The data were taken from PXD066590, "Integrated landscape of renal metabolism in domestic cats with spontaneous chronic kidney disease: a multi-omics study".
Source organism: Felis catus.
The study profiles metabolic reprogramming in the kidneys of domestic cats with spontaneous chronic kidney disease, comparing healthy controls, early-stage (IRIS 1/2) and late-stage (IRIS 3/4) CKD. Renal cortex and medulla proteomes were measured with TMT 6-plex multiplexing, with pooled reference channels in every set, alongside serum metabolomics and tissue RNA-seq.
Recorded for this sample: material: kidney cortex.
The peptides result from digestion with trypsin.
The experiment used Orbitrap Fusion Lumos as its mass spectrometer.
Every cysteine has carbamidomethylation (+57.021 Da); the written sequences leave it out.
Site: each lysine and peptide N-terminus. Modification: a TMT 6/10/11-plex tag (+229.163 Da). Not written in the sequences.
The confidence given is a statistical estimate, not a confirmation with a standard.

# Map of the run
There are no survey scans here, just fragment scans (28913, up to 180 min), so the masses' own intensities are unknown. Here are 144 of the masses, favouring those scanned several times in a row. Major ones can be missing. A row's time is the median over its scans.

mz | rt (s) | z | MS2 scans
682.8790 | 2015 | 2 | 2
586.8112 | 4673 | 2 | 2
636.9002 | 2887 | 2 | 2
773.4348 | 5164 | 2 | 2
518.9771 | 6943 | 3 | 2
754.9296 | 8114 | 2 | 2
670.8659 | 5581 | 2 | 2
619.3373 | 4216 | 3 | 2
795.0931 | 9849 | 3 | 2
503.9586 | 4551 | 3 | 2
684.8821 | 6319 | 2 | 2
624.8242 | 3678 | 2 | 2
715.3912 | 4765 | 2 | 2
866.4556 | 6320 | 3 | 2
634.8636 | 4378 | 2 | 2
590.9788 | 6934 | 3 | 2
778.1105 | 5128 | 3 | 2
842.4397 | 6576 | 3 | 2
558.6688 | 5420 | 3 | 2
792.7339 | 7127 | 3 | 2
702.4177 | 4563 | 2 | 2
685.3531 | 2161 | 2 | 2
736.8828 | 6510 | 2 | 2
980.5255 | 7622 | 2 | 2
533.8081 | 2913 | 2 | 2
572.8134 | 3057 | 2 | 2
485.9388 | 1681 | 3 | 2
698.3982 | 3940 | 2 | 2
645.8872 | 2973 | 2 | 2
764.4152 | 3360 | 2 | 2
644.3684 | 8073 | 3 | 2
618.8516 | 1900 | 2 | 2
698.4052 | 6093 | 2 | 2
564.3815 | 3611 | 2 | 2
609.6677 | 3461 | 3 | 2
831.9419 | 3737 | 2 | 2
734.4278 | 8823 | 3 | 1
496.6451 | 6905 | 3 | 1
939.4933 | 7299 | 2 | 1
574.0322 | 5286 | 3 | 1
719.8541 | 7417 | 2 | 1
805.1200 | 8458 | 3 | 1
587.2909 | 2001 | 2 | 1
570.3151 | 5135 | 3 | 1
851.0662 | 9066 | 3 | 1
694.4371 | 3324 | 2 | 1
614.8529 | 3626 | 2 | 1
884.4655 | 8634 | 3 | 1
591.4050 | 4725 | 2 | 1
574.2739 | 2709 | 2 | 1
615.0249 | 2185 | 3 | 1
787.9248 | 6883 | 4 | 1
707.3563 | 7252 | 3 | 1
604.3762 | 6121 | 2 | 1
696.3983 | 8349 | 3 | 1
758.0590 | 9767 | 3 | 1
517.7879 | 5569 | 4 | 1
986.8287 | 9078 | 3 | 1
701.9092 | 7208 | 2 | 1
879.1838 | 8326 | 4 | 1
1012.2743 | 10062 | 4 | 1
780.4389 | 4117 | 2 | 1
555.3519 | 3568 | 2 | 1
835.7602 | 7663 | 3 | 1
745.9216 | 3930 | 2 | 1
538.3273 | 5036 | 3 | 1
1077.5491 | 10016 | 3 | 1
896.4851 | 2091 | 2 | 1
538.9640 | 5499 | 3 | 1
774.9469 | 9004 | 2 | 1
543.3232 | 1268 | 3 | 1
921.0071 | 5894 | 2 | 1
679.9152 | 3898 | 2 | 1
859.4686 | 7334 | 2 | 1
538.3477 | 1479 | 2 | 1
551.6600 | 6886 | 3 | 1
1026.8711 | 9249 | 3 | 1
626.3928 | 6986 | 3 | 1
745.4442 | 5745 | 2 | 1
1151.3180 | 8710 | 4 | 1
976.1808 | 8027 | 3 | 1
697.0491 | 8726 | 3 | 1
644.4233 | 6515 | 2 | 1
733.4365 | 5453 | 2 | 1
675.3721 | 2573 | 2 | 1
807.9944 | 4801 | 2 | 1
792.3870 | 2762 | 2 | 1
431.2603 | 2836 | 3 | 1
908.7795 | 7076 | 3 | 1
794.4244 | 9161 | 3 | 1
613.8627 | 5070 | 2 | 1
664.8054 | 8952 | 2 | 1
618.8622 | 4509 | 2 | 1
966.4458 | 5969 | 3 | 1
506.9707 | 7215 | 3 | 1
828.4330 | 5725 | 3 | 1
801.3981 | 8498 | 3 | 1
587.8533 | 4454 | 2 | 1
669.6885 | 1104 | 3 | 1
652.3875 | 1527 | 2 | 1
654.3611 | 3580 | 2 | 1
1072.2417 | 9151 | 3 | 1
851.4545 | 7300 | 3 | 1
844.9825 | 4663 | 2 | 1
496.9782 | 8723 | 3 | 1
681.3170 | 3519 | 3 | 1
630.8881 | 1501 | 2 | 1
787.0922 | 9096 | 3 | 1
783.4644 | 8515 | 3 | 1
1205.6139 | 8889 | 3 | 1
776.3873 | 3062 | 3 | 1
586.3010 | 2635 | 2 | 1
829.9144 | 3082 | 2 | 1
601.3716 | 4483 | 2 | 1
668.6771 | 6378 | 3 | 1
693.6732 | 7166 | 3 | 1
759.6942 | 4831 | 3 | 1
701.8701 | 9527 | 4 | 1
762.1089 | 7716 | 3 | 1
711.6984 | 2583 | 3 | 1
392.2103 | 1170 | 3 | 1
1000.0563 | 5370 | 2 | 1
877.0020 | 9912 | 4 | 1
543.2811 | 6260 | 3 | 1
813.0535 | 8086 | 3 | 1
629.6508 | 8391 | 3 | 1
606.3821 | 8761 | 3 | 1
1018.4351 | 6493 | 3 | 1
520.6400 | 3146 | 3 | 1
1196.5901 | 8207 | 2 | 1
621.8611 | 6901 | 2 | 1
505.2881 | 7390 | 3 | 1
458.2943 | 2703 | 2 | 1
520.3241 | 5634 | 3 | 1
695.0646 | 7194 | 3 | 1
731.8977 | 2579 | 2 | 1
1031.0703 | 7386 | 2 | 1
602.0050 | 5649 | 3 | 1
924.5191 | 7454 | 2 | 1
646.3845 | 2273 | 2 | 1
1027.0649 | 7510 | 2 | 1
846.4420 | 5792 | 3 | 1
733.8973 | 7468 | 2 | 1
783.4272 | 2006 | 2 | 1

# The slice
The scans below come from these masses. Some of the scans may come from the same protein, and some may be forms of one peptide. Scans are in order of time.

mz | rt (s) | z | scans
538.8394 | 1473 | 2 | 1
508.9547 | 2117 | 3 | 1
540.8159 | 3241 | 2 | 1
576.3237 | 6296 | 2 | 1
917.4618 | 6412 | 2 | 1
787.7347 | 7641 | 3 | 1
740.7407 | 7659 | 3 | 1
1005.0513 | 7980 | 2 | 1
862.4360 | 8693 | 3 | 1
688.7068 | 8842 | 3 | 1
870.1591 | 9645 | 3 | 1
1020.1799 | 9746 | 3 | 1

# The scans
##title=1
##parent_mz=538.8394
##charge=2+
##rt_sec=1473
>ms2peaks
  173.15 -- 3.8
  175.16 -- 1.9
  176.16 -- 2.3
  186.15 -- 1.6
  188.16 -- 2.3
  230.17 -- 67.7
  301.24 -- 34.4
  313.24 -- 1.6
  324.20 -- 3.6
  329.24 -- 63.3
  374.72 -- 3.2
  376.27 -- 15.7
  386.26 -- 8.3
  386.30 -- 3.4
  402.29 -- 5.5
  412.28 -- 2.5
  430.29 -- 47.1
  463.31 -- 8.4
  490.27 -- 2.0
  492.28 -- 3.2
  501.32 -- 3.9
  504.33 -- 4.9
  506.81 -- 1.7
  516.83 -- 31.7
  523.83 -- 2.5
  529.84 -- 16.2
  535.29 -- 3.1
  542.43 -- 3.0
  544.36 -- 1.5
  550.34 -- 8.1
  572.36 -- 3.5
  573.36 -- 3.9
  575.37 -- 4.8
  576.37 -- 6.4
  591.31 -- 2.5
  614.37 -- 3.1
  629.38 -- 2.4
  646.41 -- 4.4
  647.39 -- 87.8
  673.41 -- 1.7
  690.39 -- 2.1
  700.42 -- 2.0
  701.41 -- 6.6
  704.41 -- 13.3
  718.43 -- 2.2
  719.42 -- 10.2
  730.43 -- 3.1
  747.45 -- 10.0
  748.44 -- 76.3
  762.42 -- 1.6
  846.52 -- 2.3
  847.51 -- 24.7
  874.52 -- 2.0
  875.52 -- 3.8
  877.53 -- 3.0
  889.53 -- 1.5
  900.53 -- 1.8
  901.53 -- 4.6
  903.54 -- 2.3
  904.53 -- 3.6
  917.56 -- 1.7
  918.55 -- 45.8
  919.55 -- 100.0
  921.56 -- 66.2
Candidates, best first: not identified

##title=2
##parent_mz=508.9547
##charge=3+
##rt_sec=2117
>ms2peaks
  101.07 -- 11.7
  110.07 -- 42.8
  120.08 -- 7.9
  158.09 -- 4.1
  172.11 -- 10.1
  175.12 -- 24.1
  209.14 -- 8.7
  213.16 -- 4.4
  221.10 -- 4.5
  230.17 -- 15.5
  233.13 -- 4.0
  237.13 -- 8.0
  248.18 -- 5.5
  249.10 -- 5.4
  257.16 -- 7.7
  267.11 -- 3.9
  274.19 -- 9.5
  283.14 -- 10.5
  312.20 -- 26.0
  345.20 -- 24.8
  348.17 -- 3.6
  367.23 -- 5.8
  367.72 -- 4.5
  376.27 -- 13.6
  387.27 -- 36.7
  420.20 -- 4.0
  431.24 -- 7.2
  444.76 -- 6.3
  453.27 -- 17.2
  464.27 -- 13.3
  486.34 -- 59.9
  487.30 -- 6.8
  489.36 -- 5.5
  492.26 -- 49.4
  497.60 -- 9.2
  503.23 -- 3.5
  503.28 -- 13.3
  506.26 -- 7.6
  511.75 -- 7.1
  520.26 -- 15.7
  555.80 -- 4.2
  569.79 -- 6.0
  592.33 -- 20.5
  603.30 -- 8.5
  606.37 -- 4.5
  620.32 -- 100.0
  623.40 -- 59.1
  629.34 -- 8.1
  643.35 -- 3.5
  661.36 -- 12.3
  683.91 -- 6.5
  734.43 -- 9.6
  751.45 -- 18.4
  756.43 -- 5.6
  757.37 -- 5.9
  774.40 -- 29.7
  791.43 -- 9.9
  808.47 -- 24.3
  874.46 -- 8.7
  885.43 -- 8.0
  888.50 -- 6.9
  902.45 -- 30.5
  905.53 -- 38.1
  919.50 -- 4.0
Candidates, best first:
1. DFQPGQHVIVR | almost certain
Protein: Vesicle-fusing ATPase (NSF, A0ABI7Y1H0)
Interpreted peaks:
  175.12 y1
  274.19 y2
  387.27 y3
  486.34 y4
  623.40 y5
  312.20 y5(2+)
  751.45 y6
  808.47 y7
  905.53 y8
  453.27 y8(2+)
  345.20 b1
  492.26 b2
  620.32 b3
  774.40 b5
  902.45 b6
  520.26 b7(2+)
  569.79 b8(2+)
  158.09 y1-17
  257.16 y2-17
  606.37 y5-17
  734.43 y6-17
  367.72 y6-17(2+)
  888.50 y8-17
  444.76 y8-17(2+)
  603.30 b3-17
  757.37 b5-17
  885.43 b6-17
  511.75 b7-17(2+)
  464.27 a2
  592.33 a3
  874.46 a6
  503.28 prec-17(3+)
  209.14 internal HV-28
  213.16 internal VI
  237.13 internal HV
  283.14 internal QPG
  420.20 internal PGQH
  101.07 Q immonium
  110.07 H immonium
  120.08 F immonium
  230.17 whole tag

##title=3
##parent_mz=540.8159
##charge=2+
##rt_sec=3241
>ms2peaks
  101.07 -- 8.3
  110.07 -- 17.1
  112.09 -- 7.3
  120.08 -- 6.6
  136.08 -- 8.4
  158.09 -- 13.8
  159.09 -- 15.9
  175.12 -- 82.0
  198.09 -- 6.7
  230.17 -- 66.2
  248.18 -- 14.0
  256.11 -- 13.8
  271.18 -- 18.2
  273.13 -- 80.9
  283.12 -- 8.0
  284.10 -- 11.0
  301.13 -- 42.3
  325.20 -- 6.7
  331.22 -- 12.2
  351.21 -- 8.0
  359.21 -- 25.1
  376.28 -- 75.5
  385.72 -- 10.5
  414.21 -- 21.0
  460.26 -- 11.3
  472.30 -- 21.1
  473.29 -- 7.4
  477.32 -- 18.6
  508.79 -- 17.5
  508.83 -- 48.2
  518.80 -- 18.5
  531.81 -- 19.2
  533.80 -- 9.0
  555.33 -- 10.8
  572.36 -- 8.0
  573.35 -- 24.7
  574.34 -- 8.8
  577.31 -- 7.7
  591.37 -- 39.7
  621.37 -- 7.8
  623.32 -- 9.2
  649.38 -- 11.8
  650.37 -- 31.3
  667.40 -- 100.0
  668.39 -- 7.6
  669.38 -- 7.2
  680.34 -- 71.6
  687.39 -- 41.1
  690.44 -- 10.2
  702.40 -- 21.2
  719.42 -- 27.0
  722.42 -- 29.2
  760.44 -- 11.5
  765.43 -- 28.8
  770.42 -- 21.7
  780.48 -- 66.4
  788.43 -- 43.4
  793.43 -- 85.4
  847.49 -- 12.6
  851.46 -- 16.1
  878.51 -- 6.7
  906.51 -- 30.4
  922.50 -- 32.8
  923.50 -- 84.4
Candidates, best first:
1. ETYGLLR | almost certain
Protein: Plectin (PYGM, A0ABI7VWS5)
Interpreted peaks:
  175.12 y1
  621.37 y5
  722.42 y6
  359.21 b1
  460.26 b2
  623.32 b3
  680.34 b4
  793.43 b5
  906.51 b6
  158.09 y1-17
  271.18 y2-17
  331.22 a1
  765.43 a5
  878.51 a6
  531.81 prec-18(2+)
  112.09 R-17 immonium
  136.08 Y immonium
  230.17 whole tag

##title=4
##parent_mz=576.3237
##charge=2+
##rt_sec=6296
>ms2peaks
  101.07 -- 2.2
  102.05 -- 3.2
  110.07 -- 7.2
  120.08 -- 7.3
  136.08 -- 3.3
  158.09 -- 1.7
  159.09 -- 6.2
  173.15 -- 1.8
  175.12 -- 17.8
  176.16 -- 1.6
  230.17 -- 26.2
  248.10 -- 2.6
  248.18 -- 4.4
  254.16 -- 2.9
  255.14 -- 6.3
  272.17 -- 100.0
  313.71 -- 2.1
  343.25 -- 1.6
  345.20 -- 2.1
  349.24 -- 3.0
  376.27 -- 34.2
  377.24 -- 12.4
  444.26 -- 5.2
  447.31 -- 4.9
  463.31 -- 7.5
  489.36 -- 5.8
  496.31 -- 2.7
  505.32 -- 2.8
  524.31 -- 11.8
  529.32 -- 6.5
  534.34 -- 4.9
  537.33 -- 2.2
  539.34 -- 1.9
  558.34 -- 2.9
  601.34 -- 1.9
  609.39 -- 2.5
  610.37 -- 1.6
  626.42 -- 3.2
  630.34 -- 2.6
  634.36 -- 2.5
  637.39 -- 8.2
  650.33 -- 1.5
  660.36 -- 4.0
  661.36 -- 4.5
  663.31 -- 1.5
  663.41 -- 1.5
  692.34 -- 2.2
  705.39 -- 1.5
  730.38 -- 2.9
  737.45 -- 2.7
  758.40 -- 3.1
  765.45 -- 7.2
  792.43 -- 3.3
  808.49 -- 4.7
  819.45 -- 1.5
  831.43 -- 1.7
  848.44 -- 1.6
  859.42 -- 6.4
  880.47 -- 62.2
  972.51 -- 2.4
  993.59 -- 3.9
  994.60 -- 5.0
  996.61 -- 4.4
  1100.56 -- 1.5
Candidates, best first:
1. FFLQDPR | highly likely
Protein: Extended synaptotagmin 1 (ESYT1, A0ABI7ZPF6)
Interpreted peaks:
  175.12 y1
  272.17 y2
  377.24 b1
  524.31 b2
  637.39 b3
  765.45 b4
  880.47 b5
  158.09 y1-17
  254.16 y2-18
  255.14 y2-17
  349.24 a1
  496.31 a2
  609.39 a3
  737.45 a4
  101.07 Q immonium
  120.08 F immonium
  230.17 whole tag

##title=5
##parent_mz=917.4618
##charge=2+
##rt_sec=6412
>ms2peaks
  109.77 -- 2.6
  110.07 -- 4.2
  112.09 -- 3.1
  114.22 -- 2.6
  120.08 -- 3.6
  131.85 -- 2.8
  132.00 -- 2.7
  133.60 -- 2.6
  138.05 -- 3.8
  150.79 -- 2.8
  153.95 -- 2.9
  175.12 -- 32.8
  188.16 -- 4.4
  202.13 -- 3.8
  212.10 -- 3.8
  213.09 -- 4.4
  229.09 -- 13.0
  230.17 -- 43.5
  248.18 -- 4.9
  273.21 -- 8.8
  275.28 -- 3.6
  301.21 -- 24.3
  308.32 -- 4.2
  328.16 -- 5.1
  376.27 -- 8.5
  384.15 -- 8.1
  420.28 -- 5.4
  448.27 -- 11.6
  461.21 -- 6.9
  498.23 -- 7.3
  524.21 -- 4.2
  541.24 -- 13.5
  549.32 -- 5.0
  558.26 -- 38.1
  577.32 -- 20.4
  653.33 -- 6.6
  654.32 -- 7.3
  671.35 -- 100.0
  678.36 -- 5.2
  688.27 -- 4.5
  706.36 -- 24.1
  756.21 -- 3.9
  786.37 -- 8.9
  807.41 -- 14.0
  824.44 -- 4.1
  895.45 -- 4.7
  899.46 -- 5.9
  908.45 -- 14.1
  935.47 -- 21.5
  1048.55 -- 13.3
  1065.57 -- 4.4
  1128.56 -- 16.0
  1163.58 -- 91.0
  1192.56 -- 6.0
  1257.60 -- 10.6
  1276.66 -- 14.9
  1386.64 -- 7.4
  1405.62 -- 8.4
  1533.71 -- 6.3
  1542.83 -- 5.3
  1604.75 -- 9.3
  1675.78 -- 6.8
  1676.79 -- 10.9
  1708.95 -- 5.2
Candidates, best first:
1. AFEETQIDIPGGGDR | almost certain
Protein: Plectin (PYGM, A0ABI7VWS5)
Interpreted peaks:
  175.12 y1
  461.21 y5
  558.26 y6
  671.35 y7
  786.37 y8
  899.46 y9
  1128.56 y11
  1257.60 y12
  1386.64 y13
  1533.71 y14
  301.21 b1
  448.27 b2
  577.32 b3
  706.36 b4
  807.41 b5
  935.47 b6
  1048.55 b7
  1163.58 b8
  1276.66 b9
  541.24 y6-17
  653.33 y7-18
  654.32 y7-17
  273.21 a1
  420.28 a2
  549.32 a3
  678.36 a4
  908.45 prec-18(2+)
  212.10 internal PGG
  384.15 internal PGGGD
  112.09 R-17 immonium
  120.08 F immonium
  230.17 whole tag

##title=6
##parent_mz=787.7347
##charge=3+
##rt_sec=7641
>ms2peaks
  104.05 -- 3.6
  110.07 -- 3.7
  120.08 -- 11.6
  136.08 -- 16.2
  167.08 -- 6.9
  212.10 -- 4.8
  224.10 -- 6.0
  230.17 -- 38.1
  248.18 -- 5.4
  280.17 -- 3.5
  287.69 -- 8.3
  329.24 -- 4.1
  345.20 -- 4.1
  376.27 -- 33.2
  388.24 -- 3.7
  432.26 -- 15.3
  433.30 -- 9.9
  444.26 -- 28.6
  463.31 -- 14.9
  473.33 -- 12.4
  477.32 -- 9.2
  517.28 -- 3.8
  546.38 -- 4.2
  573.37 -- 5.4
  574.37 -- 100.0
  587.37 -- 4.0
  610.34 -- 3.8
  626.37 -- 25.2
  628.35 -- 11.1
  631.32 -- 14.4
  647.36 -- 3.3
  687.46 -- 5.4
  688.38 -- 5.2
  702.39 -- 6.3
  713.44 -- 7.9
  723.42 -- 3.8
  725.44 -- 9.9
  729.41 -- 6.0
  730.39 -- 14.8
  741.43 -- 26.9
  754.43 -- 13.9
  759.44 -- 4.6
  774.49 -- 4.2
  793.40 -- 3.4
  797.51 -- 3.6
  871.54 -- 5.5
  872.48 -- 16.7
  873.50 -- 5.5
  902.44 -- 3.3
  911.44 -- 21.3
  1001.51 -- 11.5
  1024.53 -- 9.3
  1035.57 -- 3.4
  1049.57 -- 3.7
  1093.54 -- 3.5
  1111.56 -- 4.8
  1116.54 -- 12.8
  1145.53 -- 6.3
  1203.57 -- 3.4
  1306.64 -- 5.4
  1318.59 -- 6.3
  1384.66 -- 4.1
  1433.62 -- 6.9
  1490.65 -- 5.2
Candidates, best first:
1. VDPSLMEDSDDGPSLPTK | almost certain
Protein: Protein RER1 (RER1, A0ABI7Z683)
Interpreted peaks:
  376.27 y1
  477.32 y2
  574.37 y3
  287.69 y3(2+)
  687.46 y4
  774.49 y5
  871.54 y6
  329.24 b1
  444.26 b2
  628.35 b4
  741.43 b5
  872.48 b6
  1001.51 b7
  1116.54 b8
  1203.57 b9
  1318.59 b10
  1433.62 b11
  1490.65 b12
  610.34 b4-18
  723.42 b5-18
  713.44 a5
  104.05 M immonium
  230.17 whole tag

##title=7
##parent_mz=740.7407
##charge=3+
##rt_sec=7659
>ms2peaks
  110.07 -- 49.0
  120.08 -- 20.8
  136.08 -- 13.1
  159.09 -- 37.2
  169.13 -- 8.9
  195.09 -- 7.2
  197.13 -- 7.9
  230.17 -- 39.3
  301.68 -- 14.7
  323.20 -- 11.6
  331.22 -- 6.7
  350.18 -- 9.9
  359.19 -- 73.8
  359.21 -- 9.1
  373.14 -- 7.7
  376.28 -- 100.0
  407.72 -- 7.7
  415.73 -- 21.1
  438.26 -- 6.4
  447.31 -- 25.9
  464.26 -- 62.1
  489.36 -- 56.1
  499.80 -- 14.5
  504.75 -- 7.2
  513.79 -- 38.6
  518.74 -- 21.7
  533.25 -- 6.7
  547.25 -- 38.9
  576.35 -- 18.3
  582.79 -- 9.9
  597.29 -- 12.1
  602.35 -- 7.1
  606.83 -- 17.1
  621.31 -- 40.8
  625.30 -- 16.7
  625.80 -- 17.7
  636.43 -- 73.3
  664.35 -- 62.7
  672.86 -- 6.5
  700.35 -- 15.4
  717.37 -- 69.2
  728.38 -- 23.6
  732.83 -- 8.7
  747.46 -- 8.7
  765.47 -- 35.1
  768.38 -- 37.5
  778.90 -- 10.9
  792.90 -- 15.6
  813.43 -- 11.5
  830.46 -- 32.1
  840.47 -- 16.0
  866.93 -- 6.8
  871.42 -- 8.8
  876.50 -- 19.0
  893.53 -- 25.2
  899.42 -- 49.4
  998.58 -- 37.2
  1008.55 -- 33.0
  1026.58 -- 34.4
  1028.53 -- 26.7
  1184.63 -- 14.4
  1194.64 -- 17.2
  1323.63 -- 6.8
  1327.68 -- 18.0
Candidates, best first:
1. RTDDIPVWDQEFLK | almost certain
Protein: S-phase kinase-associated protein 1 (SKP1, A0ABI7Z9Y1)
Interpreted peaks:
  376.28 y1
  489.36 y2
  636.43 y3
  765.47 y4
  893.53 y5
  1008.55 y6
  1194.64 y7
  602.35 b3
  301.68 b3(2+)
  717.37 b4
  359.19 b4(2+)
  830.46 b5
  415.73 b5(2+)
  464.26 b6(2+)
  1026.58 b7
  513.79 b7(2+)
  606.83 b8(2+)
  1327.68 b9
  664.35 b9(2+)
  728.38 b10(2+)
  792.90 b11(2+)
  747.46 y4-18
  876.50 y5-17
  438.26 y5-18(2+)
  700.35 b4-17
  350.18 b4-18(2+)
  813.43 b5-17
  998.58 a7
  169.13 internal PV-28
  197.13 internal PV
  373.14 internal DQE
  120.08 F immonium
  159.09 W immonium
  230.17 whole tag

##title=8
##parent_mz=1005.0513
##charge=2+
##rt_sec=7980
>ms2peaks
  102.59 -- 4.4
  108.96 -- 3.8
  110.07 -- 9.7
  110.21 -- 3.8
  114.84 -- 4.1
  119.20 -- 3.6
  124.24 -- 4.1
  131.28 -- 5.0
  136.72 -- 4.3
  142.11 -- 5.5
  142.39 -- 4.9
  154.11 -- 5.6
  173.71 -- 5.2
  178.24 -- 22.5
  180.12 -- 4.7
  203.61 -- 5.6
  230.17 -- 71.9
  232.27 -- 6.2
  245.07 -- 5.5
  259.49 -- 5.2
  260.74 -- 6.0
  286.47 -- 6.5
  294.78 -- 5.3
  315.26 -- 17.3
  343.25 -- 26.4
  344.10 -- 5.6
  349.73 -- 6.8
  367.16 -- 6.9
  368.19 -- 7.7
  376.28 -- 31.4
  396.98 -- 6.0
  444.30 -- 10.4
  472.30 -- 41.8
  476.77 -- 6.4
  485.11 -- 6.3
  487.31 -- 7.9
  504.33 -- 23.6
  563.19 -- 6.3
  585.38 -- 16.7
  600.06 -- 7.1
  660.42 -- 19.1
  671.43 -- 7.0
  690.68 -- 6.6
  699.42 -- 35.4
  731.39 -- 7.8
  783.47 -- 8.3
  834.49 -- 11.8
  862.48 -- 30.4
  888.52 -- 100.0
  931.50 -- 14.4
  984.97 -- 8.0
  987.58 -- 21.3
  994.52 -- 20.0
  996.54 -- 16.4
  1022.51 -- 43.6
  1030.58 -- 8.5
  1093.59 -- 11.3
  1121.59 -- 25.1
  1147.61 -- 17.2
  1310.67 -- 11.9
Candidates, best first:
1. LELNYCVPMGVQK | almost certain
Protein: POTRA domain-containing protein (SAMM50, A0ABI7YF38)
Interpreted peaks:
  376.28 y1
  504.33 y2
  660.42 y4
  888.52 y6
  987.58 y7
  1147.61 y8
  1310.67 y9
  343.25 b1
  472.30 b2
  585.38 b3
  699.42 b4
  862.48 b5
  1022.51 b6
  1121.59 b7
  487.31 y2-17
  315.26 a1
  444.30 a2
  671.43 a4
  834.49 a5
  994.52 a6
  1093.59 a7
  996.54 prec-17(2+)
  230.17 whole tag

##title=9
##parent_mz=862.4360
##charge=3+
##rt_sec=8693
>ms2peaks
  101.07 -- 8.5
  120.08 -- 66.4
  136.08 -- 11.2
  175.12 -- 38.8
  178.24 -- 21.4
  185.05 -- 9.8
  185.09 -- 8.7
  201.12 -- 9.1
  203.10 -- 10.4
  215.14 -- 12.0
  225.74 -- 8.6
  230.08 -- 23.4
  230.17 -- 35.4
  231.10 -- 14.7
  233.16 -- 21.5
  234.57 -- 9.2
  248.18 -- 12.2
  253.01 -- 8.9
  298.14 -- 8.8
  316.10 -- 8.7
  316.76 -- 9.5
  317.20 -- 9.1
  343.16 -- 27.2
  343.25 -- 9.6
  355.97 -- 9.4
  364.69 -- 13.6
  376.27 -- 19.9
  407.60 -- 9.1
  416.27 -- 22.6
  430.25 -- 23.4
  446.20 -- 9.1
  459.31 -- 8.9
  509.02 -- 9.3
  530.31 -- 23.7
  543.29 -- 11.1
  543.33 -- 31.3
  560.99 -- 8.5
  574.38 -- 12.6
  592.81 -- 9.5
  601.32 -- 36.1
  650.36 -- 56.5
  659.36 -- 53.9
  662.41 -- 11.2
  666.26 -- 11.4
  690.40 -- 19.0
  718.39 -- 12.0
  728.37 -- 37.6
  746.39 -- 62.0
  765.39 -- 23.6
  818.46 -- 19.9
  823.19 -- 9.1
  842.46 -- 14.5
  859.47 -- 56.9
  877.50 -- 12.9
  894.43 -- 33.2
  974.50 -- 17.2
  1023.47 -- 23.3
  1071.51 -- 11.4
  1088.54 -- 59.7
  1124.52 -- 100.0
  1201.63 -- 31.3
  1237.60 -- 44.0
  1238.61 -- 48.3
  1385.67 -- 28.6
Candidates, best first: unknown

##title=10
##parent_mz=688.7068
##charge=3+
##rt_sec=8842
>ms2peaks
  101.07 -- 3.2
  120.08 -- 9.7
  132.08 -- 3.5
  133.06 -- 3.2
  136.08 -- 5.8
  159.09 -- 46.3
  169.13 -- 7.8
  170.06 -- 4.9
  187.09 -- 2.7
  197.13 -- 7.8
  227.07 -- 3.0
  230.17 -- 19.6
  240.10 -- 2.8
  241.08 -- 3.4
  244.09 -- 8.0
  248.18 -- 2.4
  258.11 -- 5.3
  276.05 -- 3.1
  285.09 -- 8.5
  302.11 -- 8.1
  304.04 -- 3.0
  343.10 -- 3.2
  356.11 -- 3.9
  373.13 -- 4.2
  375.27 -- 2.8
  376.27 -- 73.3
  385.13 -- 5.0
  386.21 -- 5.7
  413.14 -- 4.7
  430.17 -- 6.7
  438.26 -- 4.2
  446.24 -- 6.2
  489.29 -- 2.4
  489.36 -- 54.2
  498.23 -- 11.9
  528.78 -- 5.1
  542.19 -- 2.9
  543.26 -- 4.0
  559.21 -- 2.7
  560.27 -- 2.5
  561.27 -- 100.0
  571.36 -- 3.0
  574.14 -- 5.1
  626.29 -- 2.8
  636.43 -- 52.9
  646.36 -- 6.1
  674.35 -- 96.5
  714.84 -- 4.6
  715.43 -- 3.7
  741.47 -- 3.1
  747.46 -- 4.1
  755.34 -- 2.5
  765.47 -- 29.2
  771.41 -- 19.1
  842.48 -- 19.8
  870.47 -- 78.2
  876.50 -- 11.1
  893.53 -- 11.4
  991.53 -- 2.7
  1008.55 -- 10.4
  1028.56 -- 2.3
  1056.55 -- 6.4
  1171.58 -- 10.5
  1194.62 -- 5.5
Relative to scan 7, the neutral mass is about 156.10 Da lighter. The peaks in common include that scan's y1, y2, y3, y4, y5, y6 and y7. Moved by the same mass: scan 7's b3 to 446.24 (b2 here), b4 to 561.27 (b3 here), b5 to 674.35 (b4 here), b7 to 870.47 (b6 here), b9 to 1171.58 (b8 here).
Candidates, best first:
1. TDDIPVWDQEFLK | almost certain
Protein: S-phase kinase-associated protein 1 (SKP1, A0ABI7Z9Y1)
Interpreted peaks:
  376.27 y1
  489.36 y2
  636.43 y3
  765.47 y4
  893.53 y5
  1008.55 y6
  1194.62 y7
  446.24 b2
  561.27 b3
  674.35 b4
  771.41 b5
  870.47 b6
  1056.55 b7
  1171.58 b8
  747.46 y4-18
  876.50 y5-17
  438.26 y5-18(2+)
  991.53 y6-17
  543.26 b3-18
  646.36 a4
  842.48 a6
  1028.56 a7
  169.13 internal PV-28
  197.13 internal PV
  240.10 internal QE-18
  244.09 internal DQ
  258.11 internal QE
  302.11 internal WD
  373.13 internal DQE
  430.17 internal WDQ
  498.23 internal PVWD
  559.21 internal WDQE
  626.29 internal PVWDQ
  755.34 internal PVWDQE
  101.07 Q immonium
  120.08 F immonium
  159.09 W immonium
  230.17 whole tag

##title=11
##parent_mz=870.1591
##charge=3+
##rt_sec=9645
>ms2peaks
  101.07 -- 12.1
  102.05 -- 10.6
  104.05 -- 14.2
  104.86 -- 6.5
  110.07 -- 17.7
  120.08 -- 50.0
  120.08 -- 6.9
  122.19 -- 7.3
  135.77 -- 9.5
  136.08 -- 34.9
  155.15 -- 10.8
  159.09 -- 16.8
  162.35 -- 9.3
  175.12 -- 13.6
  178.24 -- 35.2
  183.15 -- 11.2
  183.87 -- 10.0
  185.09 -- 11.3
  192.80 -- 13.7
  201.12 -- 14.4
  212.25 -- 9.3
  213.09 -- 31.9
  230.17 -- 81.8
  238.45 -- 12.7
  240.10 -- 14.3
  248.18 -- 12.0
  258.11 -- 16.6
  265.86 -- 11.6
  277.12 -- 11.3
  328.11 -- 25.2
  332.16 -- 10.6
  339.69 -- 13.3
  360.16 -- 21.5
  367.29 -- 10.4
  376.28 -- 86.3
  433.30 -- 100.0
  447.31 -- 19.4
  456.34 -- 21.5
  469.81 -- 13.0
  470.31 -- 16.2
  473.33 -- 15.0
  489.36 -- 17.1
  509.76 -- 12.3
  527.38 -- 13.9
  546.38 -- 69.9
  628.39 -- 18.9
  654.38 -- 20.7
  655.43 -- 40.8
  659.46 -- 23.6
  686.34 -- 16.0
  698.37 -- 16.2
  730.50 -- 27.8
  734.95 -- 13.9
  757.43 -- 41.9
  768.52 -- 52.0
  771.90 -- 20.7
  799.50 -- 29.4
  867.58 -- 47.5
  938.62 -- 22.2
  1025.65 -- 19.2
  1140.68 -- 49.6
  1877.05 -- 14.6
Candidates, best first:
1. LIAQIVASDPDFYSEAILGK | almost certain
Protein: Ubiquitin thioesterase OTU (YOD1, A0ABI7W5Y6)
Interpreted peaks:
  376.28 y1
  433.30 y2
  546.38 y3
  659.46 y4
  730.50 y5
  456.34 b2
  527.38 b3
  655.43 b4
  768.52 b5
  867.58 b6
  938.62 b7
  1025.65 b8
  1140.68 b9
  185.09 internal DP-28
  213.09 internal DP
  328.11 internal DPD
  360.16 internal PDF
  101.07 Q immonium
  102.05 E immonium
  120.08 F immonium
  136.08 Y immonium
  230.17 whole tag

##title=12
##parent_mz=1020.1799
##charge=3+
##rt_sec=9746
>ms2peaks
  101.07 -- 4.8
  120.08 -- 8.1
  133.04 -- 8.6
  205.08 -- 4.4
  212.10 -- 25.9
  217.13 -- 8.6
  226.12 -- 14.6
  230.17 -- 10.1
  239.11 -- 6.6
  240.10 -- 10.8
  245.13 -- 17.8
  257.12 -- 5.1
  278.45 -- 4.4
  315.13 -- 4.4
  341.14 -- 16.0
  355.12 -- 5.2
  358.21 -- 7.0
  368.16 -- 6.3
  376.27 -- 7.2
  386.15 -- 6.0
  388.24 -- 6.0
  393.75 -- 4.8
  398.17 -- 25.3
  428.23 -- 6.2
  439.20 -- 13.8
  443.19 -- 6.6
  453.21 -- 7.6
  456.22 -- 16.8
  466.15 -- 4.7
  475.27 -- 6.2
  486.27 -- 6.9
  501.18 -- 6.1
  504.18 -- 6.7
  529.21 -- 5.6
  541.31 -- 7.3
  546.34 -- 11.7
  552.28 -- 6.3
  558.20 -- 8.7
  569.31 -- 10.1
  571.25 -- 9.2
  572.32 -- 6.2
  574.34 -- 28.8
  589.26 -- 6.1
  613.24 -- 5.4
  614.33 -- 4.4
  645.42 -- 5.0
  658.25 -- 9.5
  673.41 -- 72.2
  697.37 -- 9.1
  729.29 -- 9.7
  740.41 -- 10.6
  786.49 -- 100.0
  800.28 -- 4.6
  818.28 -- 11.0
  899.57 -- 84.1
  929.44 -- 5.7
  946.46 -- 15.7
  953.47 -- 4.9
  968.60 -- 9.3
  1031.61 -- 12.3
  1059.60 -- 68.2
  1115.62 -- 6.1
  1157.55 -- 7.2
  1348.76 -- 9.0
Candidates, best first: none found

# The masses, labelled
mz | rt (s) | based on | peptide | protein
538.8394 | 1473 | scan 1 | unassigned | -
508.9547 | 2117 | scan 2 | DFQPGQHVIVR | NSF
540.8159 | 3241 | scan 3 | ETYGLLR | PYGM
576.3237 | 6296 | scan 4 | FFLQDPR | ESYT1
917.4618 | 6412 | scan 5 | AFEETQIDIPGGGDR | PYGM
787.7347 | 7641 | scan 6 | VDPSLMEDSDDGPSLPTK | RER1
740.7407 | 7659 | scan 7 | RTDDIPVWDQEFLK | SKP1
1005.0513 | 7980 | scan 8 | LELNYCVPMGVQK | SAMM50
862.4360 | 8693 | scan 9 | unassigned | -
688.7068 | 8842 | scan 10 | TDDIPVWDQEFLK | SKP1
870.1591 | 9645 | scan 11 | LIAQIVASDPDFYSEAILGK | YOD1
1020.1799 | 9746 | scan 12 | unassigned | -

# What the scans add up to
- Scans 3 and 5: 2 peptides of Plectin (PYGM, A0ABI7VWS5). These scans cover residues 3607-3621 and 3702-3708 of its 4588 residues.
- Scans 7 and 10: 2 peptides of S-phase kinase-associated protein 1 (SKP1, A0ABI7Z9Y1). These scans cover residues 81-94 of its 159 residues.